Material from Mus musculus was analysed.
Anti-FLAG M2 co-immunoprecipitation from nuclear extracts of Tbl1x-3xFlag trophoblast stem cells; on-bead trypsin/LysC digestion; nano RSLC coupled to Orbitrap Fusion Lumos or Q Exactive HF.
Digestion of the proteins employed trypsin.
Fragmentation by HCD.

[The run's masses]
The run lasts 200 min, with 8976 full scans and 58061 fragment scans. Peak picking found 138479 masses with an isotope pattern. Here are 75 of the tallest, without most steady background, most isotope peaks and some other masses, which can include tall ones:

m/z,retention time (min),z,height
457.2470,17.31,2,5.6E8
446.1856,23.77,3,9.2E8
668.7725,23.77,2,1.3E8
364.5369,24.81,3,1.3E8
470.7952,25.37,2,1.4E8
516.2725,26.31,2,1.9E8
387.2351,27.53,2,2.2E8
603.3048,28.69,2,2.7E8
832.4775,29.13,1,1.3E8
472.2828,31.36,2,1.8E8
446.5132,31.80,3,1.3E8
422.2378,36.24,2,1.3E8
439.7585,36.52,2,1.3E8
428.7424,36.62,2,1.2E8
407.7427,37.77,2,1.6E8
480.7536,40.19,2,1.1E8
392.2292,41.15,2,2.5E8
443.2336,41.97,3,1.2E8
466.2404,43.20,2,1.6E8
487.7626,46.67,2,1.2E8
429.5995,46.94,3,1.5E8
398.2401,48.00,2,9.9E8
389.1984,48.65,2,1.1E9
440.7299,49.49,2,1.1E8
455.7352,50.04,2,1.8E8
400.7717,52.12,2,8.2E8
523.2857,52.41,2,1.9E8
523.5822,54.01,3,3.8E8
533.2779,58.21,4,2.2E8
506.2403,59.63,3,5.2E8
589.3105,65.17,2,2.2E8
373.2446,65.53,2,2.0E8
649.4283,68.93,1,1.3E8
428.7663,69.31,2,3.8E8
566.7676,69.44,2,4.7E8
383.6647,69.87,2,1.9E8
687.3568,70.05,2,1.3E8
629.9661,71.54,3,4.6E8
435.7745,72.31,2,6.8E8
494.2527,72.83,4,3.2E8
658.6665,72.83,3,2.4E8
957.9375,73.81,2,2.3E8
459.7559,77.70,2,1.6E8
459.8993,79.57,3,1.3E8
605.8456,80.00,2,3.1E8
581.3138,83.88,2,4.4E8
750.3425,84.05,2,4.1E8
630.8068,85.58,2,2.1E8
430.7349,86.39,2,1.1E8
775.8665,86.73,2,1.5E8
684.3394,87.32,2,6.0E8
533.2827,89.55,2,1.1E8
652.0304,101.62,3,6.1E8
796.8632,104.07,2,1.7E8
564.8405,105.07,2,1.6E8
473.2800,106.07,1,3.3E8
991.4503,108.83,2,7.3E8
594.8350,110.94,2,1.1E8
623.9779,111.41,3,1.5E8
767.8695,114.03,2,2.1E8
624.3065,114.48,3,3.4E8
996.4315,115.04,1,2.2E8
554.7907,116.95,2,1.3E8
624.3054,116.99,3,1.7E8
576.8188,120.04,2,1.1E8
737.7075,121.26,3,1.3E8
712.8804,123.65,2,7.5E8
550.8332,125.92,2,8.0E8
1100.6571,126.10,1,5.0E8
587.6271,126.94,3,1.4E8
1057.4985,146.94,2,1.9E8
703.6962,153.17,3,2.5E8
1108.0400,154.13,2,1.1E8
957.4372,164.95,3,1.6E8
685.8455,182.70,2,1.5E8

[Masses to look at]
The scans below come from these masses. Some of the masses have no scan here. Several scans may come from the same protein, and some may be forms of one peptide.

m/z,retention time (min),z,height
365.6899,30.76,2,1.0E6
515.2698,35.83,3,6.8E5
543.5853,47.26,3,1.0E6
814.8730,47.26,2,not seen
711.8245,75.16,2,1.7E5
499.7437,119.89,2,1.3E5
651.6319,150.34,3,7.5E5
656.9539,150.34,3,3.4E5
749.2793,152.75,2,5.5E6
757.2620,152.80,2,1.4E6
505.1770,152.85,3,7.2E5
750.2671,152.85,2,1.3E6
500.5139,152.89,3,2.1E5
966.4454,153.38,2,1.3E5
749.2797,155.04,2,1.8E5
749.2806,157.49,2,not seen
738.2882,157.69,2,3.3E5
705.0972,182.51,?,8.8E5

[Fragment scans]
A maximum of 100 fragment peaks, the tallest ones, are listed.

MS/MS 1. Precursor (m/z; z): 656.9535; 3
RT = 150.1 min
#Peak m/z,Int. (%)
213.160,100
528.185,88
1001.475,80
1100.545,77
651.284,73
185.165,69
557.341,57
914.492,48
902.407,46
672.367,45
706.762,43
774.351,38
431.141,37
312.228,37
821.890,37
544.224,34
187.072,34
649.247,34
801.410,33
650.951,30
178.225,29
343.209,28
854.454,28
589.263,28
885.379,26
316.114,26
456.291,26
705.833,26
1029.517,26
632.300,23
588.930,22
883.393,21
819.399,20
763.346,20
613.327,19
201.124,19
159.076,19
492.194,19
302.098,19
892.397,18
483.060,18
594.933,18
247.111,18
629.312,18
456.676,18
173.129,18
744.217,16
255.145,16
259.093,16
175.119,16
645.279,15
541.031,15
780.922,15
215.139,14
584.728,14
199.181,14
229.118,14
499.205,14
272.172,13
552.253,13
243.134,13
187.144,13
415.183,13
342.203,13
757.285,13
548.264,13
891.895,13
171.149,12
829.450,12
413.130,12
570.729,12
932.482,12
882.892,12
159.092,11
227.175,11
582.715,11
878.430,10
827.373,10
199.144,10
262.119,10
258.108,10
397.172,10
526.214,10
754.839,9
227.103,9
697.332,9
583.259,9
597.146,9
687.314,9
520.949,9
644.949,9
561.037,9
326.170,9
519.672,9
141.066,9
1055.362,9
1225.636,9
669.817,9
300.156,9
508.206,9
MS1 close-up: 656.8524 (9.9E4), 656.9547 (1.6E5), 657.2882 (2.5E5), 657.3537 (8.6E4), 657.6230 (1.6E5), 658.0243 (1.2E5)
What each peak is: prec-NH3 3+ (651.28) | y5 (557.34) | y8 (914.49) | y6 (672.37) | b2 (187.07) | y7 (801.41) | prec-H2O 3+ (650.95) | y3 (343.21) | b3 (316.11) | y4 (456.29) | y9 (1029.52) | y15-H2O 2+ 13C (883.39) | y13 2+ (763.35) | y11 2+ (613.33) | a2 (159.08) | y15 2+ 13C (892.40) | y15 3+ (594.93) | b6 (744.22) | y2-NH3 (255.15) | y1 (175.12) | y2 (272.17) | y15 2+ (891.90) | y15-H2O 2+ (882.89) | y14 2+ (827.37) | y13-NH3 2+ (754.84) | b5 (597.15) | b9 (1055.36) | y11 (1225.64)
Proposed sequence: GEEQDFPVDLEDTIAPR + a calcium ion in place of two protons (+37.947 Da) (site open) (confidence 90%)
Protein: DNA topoisomerase 2-alpha (Top2a, Q01320)

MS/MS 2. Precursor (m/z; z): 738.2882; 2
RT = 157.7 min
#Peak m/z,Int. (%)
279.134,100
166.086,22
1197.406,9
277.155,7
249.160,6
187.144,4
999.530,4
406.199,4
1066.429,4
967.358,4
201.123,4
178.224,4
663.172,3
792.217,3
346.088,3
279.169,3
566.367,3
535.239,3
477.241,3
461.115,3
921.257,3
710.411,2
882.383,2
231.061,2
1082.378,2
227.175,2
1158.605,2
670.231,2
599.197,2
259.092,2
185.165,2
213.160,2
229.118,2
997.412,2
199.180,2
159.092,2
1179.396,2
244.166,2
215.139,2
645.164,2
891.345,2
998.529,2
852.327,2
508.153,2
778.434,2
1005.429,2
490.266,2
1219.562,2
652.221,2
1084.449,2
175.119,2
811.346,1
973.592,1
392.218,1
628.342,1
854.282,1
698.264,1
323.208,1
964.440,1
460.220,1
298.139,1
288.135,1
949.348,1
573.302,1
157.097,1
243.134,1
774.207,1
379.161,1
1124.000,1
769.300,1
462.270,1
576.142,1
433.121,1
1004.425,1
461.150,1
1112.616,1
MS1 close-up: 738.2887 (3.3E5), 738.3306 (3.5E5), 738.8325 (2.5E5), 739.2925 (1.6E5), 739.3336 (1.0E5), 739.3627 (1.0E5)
What each peak is: y1 (166.09) | b10 (1197.41) | b2 (277.16) | a2 (249.16) | b3 (406.20) | b8 (967.36) | int. DDD (346.09) | y2 (279.17) | b4 (535.24) | int. DDDD (461.12) | b9 (1082.38) | b10-H2O (1179.40) | b7 (852.33) | b8-H2O (949.35) | int. SDDD (433.12) | int. EESD (461.15)
Proposed sequence: YLEESDDDDDLF (confidence 99%)
Protein: DNA topoisomerase 2-alpha (Top2a, Q01320)

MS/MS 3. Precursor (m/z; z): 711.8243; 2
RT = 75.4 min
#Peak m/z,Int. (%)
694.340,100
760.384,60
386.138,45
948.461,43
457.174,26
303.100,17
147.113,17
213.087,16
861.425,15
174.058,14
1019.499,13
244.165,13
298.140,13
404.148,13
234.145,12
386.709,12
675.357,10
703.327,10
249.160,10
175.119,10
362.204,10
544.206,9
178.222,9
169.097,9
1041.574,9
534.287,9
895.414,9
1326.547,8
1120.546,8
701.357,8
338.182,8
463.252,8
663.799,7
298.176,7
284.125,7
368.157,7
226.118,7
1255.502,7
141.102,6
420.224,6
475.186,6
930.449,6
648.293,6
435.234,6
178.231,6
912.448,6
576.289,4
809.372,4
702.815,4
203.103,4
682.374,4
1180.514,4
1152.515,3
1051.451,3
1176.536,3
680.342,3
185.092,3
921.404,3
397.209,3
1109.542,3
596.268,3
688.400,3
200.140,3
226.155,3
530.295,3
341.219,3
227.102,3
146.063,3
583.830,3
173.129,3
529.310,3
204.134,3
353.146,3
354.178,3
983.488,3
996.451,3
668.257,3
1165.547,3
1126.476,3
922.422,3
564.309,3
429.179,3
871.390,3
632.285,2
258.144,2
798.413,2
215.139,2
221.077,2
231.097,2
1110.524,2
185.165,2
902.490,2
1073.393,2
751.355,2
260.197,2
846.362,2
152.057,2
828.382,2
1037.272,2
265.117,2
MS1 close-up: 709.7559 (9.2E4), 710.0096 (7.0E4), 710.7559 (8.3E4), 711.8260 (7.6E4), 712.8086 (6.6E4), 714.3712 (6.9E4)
What each peak is: y8 (760.38) | b3-H2O (386.14) | y10 (948.46) | b4-H2O (457.17) | b2 (303.10) | y1 (147.11) | int. ET-H2O (213.09) | y9 (861.43) | b1 (174.06) | y11 (1019.50) | int. PEA (298.14) | b3 (404.15) | y4 (362.20) | b5-H2O (544.21) | y6 (534.29) | y12 (1120.55) | y5 (463.25) | b4 (475.19) | y10-H2O (930.45) | prec-H2O 2+ (702.82) | int. ET-CO (203.10) | int. PE (227.10) | a1 (146.06) | y2 (204.13) | int. ET (231.10)
Proposed sequence: [Acetyl]-METASTPEATGTGK (confidence 99%)
Protein: Partner of Y14 and mago (Pym1, Q8CHP5)

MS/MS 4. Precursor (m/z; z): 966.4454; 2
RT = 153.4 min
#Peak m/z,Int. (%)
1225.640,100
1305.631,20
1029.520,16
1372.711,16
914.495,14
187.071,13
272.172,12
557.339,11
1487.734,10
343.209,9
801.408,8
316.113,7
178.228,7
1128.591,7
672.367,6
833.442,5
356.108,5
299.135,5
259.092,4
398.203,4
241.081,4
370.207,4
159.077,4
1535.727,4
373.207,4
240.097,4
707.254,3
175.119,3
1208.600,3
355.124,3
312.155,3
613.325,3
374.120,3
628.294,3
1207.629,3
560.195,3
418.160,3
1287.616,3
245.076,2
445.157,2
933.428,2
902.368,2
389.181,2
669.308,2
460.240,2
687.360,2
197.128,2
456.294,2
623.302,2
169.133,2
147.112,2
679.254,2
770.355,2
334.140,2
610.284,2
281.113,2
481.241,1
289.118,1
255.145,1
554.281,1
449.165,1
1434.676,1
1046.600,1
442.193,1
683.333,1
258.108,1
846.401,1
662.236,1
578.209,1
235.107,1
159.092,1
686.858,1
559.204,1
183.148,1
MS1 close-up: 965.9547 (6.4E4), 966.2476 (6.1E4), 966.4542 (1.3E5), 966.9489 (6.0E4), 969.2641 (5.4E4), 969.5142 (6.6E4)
Against scan 1, this peptide measures about 36.96 Da lighter. The peaks in common include scan 1's y4, y5, y6, y7, y8, y9, y11 and y11 2+. Moved by the same mass: that scan's b6 to 707.25.
What each peak is: y11 (1225.64) | y9 (1029.52) | y12 (1372.71) | y8 (914.50) | b2 (187.07) | y2 (272.17) | y5 (557.34) | y13 (1487.73) | y3 (343.21) | y7 (801.41) | b3 (316.11) | y10 (1128.59) | y6 (672.37) | int. EQ[Deamidated]D-H2O (356.11) | int. EE (259.09) | int. EE-H2O (241.08) | a2 (159.08) | b6 (707.25) | y1 (175.12) | int. PVD (312.16) | y11 2+ (613.33) | int. EQ[Deamidated]D (374.12) | y11-H2O (1207.63) | int. Q[Deamidated]D (245.08) | b4 (445.16) | int. PVDLED (669.31) | int. PV (197.13) | y4 (456.29) | int. PV-CO (169.13) | a6 (679.25) | y2-NH3 (255.15) | int. PVDLE (554.28) | y12 2+ (686.86)
Proposed sequence: GEEQ[Deamidated]DFPVDLEDTIAPR (confidence 99%)
Protein: DNA topoisomerase 2-alpha (Top2a, Q01320)

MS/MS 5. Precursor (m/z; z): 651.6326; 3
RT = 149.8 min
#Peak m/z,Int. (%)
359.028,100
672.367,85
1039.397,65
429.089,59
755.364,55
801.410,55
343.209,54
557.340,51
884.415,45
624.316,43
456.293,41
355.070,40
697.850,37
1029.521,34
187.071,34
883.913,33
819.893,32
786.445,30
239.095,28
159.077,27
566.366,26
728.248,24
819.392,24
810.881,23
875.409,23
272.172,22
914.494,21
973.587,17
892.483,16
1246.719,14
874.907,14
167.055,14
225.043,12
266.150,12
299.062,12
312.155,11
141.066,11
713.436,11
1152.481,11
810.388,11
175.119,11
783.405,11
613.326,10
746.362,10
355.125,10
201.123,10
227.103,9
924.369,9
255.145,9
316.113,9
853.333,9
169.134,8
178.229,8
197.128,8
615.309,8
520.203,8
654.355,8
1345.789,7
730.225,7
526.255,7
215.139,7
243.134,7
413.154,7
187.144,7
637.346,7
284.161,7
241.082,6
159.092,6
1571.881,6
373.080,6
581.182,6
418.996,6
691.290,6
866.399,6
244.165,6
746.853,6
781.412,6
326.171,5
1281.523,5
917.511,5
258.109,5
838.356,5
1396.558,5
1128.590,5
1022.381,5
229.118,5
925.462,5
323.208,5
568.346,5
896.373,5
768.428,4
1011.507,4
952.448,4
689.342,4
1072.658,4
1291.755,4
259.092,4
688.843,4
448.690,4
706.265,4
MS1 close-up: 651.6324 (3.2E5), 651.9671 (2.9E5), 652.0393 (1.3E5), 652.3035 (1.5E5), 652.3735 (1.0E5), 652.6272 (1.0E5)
Against scan 1, this peptide measures about 15.96 Da lighter. The peaks in common include scan 1's y3, y4, y5, y6, y7, y8, y9 and y11 2+. Shifted by that mass, divided by the ion's charge: that scan's b5 to 581.18, b6 to 728.25, b9 to 1039.40, y13 2+ to 755.36, y14 2+ to 819.39.
What each peak is: y6 (672.37) | b9 (1039.40) | y13 2+ (755.36) | y7 (801.41) | y3 (343.21) | y5 (557.34) | y15 2+ 13C (884.42) | y4 (456.29) | y9 (1029.52) | b2 (187.07) | y15 2+ (883.91) | y14 2+ 13C (819.89) | a2 (159.08) | b6 (728.25) | y14 2+ (819.39) | y14-NH3 2+ (810.88) | y15-H2O 2+ 13C (875.41) | y2 (272.17) | y8 (914.49) | y15-H2O 2+ (874.91) | int. PVD (312.16) | b10 (1152.48) | y14-H2O 2+ (810.39) | y1 (175.12) | y7-H2O (783.41) | y11 2+ (613.33) | y13-H2O 2+ (746.36) | int. DL-CO (201.12) | b8 (924.37) | y2-NH3 (255.15) | b3 (316.11) | int. PV-CO (169.13) | int. PV (197.13) | y6-H2O (654.36) | int. TI (215.14) | int. LE (243.13) | int. TI-CO (187.14) | int. EE-H2O (241.08) | b5 (581.18) | y13-NH3 2+ (746.85) | b11 (1281.52) | int. EQ (258.11) | b12 (1396.56) | y10 (1128.59) | b9-NH3 (1022.38) | int. DL (229.12) | a8 (896.37) | y9-H2O (1011.51) | int. EE (259.09)
Proposed sequence: GEEQDFPVDLEDTIAPR, carrying a sodium ion in place of a proton (+21.982 Da) at an undetermined site (confidence 90%)
Protein: DNA topoisomerase 2-alpha (Top2a, Q01320)

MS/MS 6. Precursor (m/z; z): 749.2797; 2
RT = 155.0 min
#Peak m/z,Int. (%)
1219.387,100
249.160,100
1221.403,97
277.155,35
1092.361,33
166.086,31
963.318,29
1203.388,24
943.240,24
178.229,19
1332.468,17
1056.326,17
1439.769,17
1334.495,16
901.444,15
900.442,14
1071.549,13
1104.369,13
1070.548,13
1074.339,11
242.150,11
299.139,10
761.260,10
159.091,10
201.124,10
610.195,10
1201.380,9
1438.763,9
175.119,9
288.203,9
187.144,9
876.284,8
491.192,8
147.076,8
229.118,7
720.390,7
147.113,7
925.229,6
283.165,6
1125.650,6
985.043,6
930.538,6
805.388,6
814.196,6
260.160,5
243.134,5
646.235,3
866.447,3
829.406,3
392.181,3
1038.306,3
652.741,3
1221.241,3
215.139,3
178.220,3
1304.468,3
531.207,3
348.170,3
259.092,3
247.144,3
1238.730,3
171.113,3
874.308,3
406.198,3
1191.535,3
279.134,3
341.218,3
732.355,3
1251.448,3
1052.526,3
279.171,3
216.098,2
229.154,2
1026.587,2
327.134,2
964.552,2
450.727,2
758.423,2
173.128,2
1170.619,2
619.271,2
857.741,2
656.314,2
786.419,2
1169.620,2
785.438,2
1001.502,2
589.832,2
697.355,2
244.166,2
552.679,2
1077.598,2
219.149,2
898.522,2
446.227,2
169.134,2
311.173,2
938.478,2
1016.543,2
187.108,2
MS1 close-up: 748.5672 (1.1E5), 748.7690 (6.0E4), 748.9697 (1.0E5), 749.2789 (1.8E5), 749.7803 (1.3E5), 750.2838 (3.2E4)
Compared with scan 2, the neutral mass is about 21.98 Da heavier. Shared peaks include scan 2's b2, b3, y1 and y2. Moved by the same mass: scan 2's b9 to 1104.37, b10 to 1219.39.
What each peak is: b10 (1219.39) | a2 (249.16) | y10 (1221.40) | b2 (277.16) | y9 (1092.36) | y1 (166.09) | y8 (963.32) | y10-H2O (1203.39) | b11 (1332.47) | y11 (1334.50) | b9 (1104.37) | y6 (761.26) | int. DL-CO (201.12) | b10-H2O (1201.38) | y7 (876.28) | int. DL (229.12) | int. LE (243.13) | y5 (646.24) | int. LE-CO (215.14) | y4 (531.21) | int. EE (259.09) | b3 (406.20) | y2 (279.17)
Proposed sequence: YLEESDDDDDLF + a sodium ion in place of a proton (+21.982 Da) (site open) (confidence 90%)
Protein: DNA topoisomerase 2-alpha (Top2a, Q01320)

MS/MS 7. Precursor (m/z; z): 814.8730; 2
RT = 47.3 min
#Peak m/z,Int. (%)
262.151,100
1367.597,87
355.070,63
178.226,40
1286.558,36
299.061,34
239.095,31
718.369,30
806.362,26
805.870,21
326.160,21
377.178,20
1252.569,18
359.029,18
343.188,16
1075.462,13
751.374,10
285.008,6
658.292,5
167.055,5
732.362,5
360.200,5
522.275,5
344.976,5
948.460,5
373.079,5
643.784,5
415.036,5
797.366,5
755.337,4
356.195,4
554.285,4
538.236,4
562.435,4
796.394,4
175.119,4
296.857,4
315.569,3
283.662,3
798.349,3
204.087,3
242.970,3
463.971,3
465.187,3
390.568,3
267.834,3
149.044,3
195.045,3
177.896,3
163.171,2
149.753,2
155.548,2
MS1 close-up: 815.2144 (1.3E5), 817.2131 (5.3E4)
What each peak is: y2 (262.15) | b13 (1367.60) | y13 (1286.56) | prec-NH3 2+ (806.36) | prec-H2O 2+ (805.87) | b2-NH3 (326.16) | y3 (377.18) | b12 (1252.57) | b2 (343.19) | y11 (1075.46) | y13 2+ (643.78) | b4 (554.29) | y11 2+ (538.24) | y1 (175.12)
Proposed sequence: WRPNPGGPSTSDDSR (confidence 90%)
Protein: Zinc finger CCHC-type and RNA-binding motif-containing protein 1 (Zcrb1, Q9CZ96)

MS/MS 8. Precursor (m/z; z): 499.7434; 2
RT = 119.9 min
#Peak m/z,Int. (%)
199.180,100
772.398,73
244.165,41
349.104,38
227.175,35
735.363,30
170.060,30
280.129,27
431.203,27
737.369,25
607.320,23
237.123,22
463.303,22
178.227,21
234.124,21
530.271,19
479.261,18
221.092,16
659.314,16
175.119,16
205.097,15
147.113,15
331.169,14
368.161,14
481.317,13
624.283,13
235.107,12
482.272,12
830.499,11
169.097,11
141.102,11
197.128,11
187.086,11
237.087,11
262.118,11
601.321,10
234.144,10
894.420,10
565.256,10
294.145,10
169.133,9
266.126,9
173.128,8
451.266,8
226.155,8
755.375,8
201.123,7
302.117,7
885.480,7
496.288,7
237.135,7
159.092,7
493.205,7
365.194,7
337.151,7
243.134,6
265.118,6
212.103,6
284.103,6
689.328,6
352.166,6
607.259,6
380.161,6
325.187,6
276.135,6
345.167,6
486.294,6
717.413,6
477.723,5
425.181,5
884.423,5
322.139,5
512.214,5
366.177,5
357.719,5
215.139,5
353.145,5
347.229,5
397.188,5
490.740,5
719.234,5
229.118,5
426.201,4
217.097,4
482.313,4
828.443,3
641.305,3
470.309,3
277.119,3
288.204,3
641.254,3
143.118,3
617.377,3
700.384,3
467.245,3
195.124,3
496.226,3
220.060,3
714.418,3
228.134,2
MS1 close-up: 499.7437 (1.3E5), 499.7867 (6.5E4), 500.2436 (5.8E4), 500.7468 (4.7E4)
What each peak is: y6 (737.37) | a2 (234.12) | y1 (147.11) | y5 (624.28) | b2 (262.12) | y2 (234.14) | y5-NH3 (607.26) | y3 (347.23) | prec-H2O 2+ (490.74) | y4 (496.23)
Proposed sequence: NFIQC[Methylthio]LSK (confidence 90%)
Protein: Superkiller complex protein 3 (Skic3, F8VPK0)

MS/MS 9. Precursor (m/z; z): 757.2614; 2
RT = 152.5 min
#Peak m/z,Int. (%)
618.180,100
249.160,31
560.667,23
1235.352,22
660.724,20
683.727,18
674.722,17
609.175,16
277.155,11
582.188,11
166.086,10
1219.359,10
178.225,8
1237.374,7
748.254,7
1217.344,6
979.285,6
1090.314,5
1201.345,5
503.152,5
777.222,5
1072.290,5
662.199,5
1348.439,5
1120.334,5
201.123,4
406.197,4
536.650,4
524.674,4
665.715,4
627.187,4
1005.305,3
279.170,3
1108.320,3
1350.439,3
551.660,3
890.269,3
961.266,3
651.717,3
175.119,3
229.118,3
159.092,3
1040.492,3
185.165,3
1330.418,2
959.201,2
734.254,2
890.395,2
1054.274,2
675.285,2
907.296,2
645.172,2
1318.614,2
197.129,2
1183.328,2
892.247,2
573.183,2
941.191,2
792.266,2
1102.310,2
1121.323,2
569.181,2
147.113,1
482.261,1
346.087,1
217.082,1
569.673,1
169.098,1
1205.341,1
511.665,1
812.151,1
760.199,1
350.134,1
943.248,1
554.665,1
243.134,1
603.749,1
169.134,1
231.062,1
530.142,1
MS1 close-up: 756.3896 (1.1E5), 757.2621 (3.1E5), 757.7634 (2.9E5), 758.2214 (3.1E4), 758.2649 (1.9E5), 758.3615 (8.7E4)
Relative to scan 2, this peptide measures about 37.95 Da heavier. Recurring here: that scan's b2, b3, y1 and y2. Shifted by that mass: scan 2's b8 to 1005.31, b9 to 1120.33, b10 to 1235.35.
What each peak is: a2 (249.16) | b10 (1235.35) | b2 (277.16) | y1 (166.09) | y10-H2O (1219.36) | y10 (1237.37) | prec-H2O 2+ (748.25) | b10-H2O (1217.34) | y8 (979.29) | y9-H2O (1090.31) | y6 (777.22) | y5 (662.20) | b11 (1348.44) | b9 (1120.33) | b3 (406.20) | b8 (1005.31) | y2 (279.17) | y9 (1108.32) | y8-H2O (961.27) | b11-H2O (1330.42) | y7 (892.25) | b9-H2O (1102.31)
Proposed sequence: YLEESDDDDDLF, carrying a calcium ion in place of two protons (+37.947 Da) at an undetermined site (confidence 90%)
Protein: DNA topoisomerase 2-alpha (Top2a, Q01320)

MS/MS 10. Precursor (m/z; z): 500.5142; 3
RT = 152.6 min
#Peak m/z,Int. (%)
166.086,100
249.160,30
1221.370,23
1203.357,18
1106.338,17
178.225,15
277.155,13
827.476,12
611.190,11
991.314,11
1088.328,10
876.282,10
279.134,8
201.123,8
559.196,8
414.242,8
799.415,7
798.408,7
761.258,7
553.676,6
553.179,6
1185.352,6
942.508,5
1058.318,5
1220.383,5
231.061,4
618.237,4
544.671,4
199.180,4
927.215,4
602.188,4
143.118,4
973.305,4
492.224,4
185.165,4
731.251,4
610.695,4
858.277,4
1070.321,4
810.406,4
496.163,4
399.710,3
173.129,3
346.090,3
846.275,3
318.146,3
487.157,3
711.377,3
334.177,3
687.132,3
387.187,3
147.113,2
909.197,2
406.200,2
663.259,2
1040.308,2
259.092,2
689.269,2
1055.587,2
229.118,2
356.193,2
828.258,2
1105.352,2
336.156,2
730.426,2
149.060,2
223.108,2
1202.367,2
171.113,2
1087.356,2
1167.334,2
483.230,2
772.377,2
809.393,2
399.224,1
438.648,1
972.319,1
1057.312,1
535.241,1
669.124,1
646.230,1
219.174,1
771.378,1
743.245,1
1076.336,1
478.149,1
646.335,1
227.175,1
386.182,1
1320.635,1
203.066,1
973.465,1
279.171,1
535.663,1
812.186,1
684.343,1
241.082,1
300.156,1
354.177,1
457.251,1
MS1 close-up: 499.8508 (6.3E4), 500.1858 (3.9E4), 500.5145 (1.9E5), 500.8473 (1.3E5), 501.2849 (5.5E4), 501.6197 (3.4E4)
Against scan 2, the neutral mass is about 23.96 Da heavier. Shared peaks include scan 2's b2, b3, y1 and y2. Moved by the same mass: scan 2's b4 to 559.20, b7 to 876.28, b8 to 991.31, b9 to 1106.34, b10 to 1221.37.
What each peak is: y1 (166.09) | a2 (249.16) | b10 (1221.37) | b10-H2O (1203.36) | b9 (1106.34) | b2 (277.16) | b8 (991.31) | b9-H2O (1088.33) | b7 (876.28) | int. DL-CO (201.12) | b4 (559.20) | b6 (761.26) | int. DD (231.06) | a5 (618.24) | b8-H2O (973.31) | b7-H2O (858.28) | int. DDD (346.09) | b3 (406.20) | int. DL (229.12) | b5 (646.23) | b6-H2O (743.25) | y9-H2O (1076.34) | int. SD (203.07) | y2 (279.17)
Proposed sequence: YLEESDDDDDLF and an aluminium ion in place of three protons (+23.958 Da), position not fixed by the fragments (confidence 90%)
Protein: DNA topoisomerase 2-alpha (Top2a, Q01320)

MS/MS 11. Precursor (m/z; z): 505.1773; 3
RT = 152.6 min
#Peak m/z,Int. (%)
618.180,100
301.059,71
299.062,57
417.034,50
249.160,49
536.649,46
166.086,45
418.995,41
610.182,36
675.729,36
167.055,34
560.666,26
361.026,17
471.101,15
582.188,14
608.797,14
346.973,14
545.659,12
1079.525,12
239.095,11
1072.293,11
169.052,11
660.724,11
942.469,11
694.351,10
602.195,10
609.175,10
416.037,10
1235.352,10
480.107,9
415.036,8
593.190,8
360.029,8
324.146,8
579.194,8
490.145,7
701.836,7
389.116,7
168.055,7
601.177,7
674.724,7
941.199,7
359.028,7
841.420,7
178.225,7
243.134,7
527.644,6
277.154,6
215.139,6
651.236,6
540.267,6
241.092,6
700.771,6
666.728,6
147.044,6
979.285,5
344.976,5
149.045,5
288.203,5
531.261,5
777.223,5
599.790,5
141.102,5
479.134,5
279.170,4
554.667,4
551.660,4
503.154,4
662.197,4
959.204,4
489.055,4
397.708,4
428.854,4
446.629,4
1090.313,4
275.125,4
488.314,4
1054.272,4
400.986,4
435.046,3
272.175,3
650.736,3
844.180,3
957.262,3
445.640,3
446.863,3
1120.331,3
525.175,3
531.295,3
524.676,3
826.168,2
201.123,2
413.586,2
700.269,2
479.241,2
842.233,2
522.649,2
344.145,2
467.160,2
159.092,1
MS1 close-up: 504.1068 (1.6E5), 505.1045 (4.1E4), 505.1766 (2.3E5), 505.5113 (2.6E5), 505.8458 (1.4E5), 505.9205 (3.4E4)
What each peak is: a2 (249.16) | y1 (166.09) | b10 (1235.35) | b2 (277.15) | y8 (979.29) | y6 (777.22) | y2 (279.17) | y5 (662.20) | y9-H2O (1090.31) | b9 (1120.33)
Proposed sequence: YLEESDDDDDLF + a calcium ion in place of two protons (+37.947 Da) (site open) (confidence 40%)
Protein: DNA topoisomerase 2-alpha (Top2a, Q01320), if the peptide is right

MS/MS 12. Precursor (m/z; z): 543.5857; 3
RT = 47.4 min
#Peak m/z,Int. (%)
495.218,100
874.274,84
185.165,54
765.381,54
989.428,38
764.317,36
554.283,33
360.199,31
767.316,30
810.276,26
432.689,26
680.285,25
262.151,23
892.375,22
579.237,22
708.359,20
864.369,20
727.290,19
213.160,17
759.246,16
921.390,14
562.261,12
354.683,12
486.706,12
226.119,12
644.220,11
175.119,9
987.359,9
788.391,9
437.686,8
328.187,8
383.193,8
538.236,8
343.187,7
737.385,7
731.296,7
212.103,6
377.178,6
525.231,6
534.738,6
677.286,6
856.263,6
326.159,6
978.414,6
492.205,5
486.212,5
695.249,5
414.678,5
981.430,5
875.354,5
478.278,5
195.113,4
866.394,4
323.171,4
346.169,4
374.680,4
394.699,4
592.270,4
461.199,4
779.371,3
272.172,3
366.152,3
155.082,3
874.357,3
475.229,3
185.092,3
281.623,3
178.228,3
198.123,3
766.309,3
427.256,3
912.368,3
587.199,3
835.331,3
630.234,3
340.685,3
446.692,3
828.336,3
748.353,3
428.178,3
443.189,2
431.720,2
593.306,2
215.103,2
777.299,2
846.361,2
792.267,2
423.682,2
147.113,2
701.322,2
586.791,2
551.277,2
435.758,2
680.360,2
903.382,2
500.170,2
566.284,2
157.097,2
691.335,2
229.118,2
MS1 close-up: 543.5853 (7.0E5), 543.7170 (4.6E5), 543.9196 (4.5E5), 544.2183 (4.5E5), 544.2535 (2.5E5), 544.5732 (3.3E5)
The same neutral mass as scan 7, in a different charge state and at about the same time. The peaks in common include scan 7's b2, b4, y1, y2, y3 and y11 2+.
What each peak is: b7 (765.38) | b4 (554.28) | y7 (767.32) | y8 2+ (432.69) | y6 (680.29) | y2 (262.15) | y5 (579.24) | b6 (708.36) | y8 (864.37) | y9 (921.39) | b6 2+ (354.68) | y1 (175.12) | b7 2+ (383.19) | y11 2+ (538.24) | b2 (343.19) | a7 (737.39) | int. PGG (212.10) | y3 (377.18) | b2-NH3 (326.16) | y10 (978.41) | y4 (492.21) | b6-NH3 2+ (346.17) | b7-NH3 2+ (374.68) | y9 2+ (461.20) | b7-NH3 (748.35) | b8 2+ (431.72) | y8-H2O (846.36) | y8-H2O 2+ (423.68) | a6 (680.36) | y9-H2O (903.38) | b6-NH3 (691.34)
Proposed sequence: WRPNPGGPSTSDDSR (confidence 99%)
Protein: Zinc finger CCHC-type and RNA-binding motif-containing protein 1 (Zcrb1, Q9CZ96)

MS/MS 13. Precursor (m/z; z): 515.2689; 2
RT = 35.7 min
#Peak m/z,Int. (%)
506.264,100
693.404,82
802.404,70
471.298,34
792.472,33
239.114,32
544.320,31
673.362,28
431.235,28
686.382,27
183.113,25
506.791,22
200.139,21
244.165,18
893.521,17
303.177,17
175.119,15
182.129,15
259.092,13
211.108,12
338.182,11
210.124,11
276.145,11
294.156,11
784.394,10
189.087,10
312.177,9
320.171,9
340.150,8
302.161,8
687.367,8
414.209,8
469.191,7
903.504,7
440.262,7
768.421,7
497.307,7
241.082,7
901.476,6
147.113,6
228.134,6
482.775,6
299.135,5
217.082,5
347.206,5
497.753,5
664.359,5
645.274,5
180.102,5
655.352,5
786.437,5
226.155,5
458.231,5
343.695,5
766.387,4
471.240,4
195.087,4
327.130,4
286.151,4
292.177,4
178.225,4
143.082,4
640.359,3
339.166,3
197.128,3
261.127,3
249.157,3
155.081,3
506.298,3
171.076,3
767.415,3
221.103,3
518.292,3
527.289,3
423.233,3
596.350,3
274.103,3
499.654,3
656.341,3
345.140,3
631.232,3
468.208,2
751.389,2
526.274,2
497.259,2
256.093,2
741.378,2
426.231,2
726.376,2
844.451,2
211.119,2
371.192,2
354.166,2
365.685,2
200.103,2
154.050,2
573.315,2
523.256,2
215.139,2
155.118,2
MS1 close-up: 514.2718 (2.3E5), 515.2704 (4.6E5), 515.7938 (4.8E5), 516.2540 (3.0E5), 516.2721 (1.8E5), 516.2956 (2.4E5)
What each peak is: prec-H2O 2+ (506.26) | y6 (802.40) | y4 (544.32) | y5 (673.36) | y3 (431.24) | a2 (200.14) | y2 (303.18) | y1 (175.12) | b2-NH3 (211.11) | b2-H2O (210.12) | y6-H2O (784.39) | b3-NH3 (340.15) | y3-NH3 (414.21) | b4-NH3 (469.19) | y7 (901.48) | b2 (228.13) | y5-H2O (655.35) | y2-NH3 (286.15) | b3-H2O (339.17) | y4-NH3 (527.29) | y5-NH3 (656.34) | b4-H2O (468.21) | int. ELQ (371.19)
Proposed sequence: QVEELQQR (confidence 99%)
Protein: Partner of Y14 and mago (Pym1, Q8CHP5)
Further peaks fit a co-eluting peptide: HTVPGVPPAR (2+, m/z 515.79): b2 (239.11) | b3 (338.18) | y4 (440.26) | y6 (596.35) | y7 (693.40) | y8 (792.47) | y9 (893.52)

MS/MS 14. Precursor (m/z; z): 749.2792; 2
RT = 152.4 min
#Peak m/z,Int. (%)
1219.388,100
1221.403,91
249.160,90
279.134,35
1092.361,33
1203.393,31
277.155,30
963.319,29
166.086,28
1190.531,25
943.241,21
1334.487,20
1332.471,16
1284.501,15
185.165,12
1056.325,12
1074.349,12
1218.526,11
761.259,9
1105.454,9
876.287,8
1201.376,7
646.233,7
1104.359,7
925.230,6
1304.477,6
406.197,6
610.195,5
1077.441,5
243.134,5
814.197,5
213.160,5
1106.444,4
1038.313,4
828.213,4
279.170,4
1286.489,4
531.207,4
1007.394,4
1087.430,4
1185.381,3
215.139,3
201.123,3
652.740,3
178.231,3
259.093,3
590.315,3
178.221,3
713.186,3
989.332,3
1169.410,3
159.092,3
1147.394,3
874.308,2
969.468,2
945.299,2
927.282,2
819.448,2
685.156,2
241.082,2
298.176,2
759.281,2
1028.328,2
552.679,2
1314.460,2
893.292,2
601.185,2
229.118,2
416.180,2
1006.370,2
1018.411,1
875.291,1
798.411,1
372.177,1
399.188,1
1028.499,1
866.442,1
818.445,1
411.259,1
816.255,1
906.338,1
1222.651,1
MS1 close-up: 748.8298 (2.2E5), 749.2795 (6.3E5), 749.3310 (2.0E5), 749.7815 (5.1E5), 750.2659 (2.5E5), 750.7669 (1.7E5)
The same precursor as scan 6, but 3 min earlier. A modification may sit on another residue here, which would move the fragments between the two sites. Shared peaks include scan 6's y4, y5, y6, y7, y8, y9, y10 and y11.
What each peak is: b10 (1219.39) | y10 (1221.40) | a2 (249.16) | y9 (1092.36) | y10-H2O (1203.39) | b2 (277.16) | y8 (963.32) | y1 (166.09) | y11 (1334.49) | b11 (1332.47) | y9-H2O (1074.35) | y6 (761.26) | y7 (876.29) | b10-H2O (1201.38) | y5 (646.23) | a11 (1304.48) | b3 (406.20) | int. LE (243.13) | y2 (279.17) | y4 (531.21) | int. LE-CO (215.14) | int. EE (259.09) | y8-H2O (945.30) | int. EE-H2O (241.08) | b11-H2O (1314.46) | y3 (416.18) | int. LEE (372.18)
Proposed sequence: YLEESDDDDDLF and a sodium ion in place of a proton (+21.982 Da), position not fixed by the fragments (confidence 90%)
Protein: DNA topoisomerase 2-alpha (Top2a, Q01320)

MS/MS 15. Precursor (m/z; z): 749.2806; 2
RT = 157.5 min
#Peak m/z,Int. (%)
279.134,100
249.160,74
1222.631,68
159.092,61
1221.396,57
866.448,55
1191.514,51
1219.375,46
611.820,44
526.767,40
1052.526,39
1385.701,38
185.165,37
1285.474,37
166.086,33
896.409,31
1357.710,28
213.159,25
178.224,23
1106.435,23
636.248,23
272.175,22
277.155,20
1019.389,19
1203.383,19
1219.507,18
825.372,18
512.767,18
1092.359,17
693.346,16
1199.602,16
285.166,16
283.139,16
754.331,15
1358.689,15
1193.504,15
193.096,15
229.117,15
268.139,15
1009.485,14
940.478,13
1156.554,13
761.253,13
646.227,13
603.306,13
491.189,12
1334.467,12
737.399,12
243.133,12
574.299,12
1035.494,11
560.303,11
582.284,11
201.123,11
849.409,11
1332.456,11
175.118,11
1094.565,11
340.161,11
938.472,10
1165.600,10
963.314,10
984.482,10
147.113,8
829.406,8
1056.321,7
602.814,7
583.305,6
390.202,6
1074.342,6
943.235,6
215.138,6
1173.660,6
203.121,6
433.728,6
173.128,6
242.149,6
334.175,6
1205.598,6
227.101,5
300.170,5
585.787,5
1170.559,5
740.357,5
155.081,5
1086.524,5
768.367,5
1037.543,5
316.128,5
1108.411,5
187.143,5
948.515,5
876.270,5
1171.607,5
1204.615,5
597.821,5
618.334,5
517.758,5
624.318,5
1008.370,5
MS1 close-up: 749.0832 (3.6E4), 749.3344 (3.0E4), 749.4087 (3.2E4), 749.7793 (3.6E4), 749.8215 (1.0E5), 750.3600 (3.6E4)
Same precursor as scan 6, but 2 min later. A modification may sit on another residue here, which would move the fragments between the two sites. The peaks in common include that scan's y1, y5, y6, y7, y8, y9, y10 and y11.
What each peak is: a2 (249.16) | y10 (1221.40) | b10 (1219.38) | y1 (166.09) | b2 (277.16) | y10-H2O (1203.38) | y9 (1092.36) | y6 (761.25) | y5 (646.23) | y11 (1334.47) | b11 (1332.46) | y8 (963.31) | y9-H2O (1074.34) | y7 (876.27)
Proposed sequence: YLEESDDDDDLF, carrying a sodium ion in place of a proton (+21.982 Da) at an undetermined site (confidence 90%)
Protein: DNA topoisomerase 2-alpha (Top2a, Q01320)

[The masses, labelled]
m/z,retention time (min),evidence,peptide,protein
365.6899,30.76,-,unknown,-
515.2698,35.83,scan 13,QVEELQQR,Pym1
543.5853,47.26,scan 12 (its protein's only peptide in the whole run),WRPNPGGPSTSDDSR,Zcrb1 (rests on one peptide)
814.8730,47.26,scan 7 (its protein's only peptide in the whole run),WRPNPGGPSTSDDSR,Zcrb1 (rests on one peptide)
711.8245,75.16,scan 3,[Acetyl]-METASTPEATGTGK,Pym1
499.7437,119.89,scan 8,NFIQC[Methylthio]LSK,Skic3
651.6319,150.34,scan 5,GEEQDFPVDLEDTIAPR with a sodium ion in place of a proton (+21.982 Da) (unlocalised),Top2a
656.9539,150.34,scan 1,"GEEQDFPVDLEDTIAPR plus a calcium ion in place of two protons (+37.947 Da), site not determined",Top2a
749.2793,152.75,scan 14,"YLEESDDDDDLF plus a sodium ion in place of a proton (+21.982 Da), site not determined",Top2a
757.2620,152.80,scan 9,YLEESDDDDDLF with a calcium ion in place of two protons (+37.947 Da) (unlocalised),Top2a
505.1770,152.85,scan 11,"YLEESDDDDDLF and a calcium ion in place of two protons (+37.947 Da), position not fixed by the fragments (only a guess)","Top2a, if the peptide is right"
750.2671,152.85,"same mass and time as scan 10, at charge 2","YLEESDDDDDLF plus an aluminium ion in place of three protons (+23.958 Da), site not determined",Top2a
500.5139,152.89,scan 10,"YLEESDDDDDLF plus an aluminium ion in place of three protons (+23.958 Da), site not determined",Top2a
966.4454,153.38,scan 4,GEEQ[Deamidated]DFPVDLEDTIAPR,Top2a
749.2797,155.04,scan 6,YLEESDDDDDLF + a sodium ion in place of a proton (+21.982 Da) (site open),Top2a
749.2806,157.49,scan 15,"YLEESDDDDDLF, carrying a sodium ion in place of a proton (+21.982 Da) at an undetermined site",Top2a
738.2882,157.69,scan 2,YLEESDDDDDLF,Top2a
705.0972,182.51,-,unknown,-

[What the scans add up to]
- Scans 1, 2, 4, 5, 6, 9, 10, 14 and 15: 2 peptides of DNA topoisomerase 2-alpha (Top2a, Q01320). These scans cover residues 1489-1505 and 1517-1528 of its 1528 residues. Scan 11 may belong here too.
- Scans 3 and 13: 2 peptides of Partner of Y14 and mago (Pym1, Q8CHP5). These scans cover residues 1-14 and 162-169 of its 203 residues.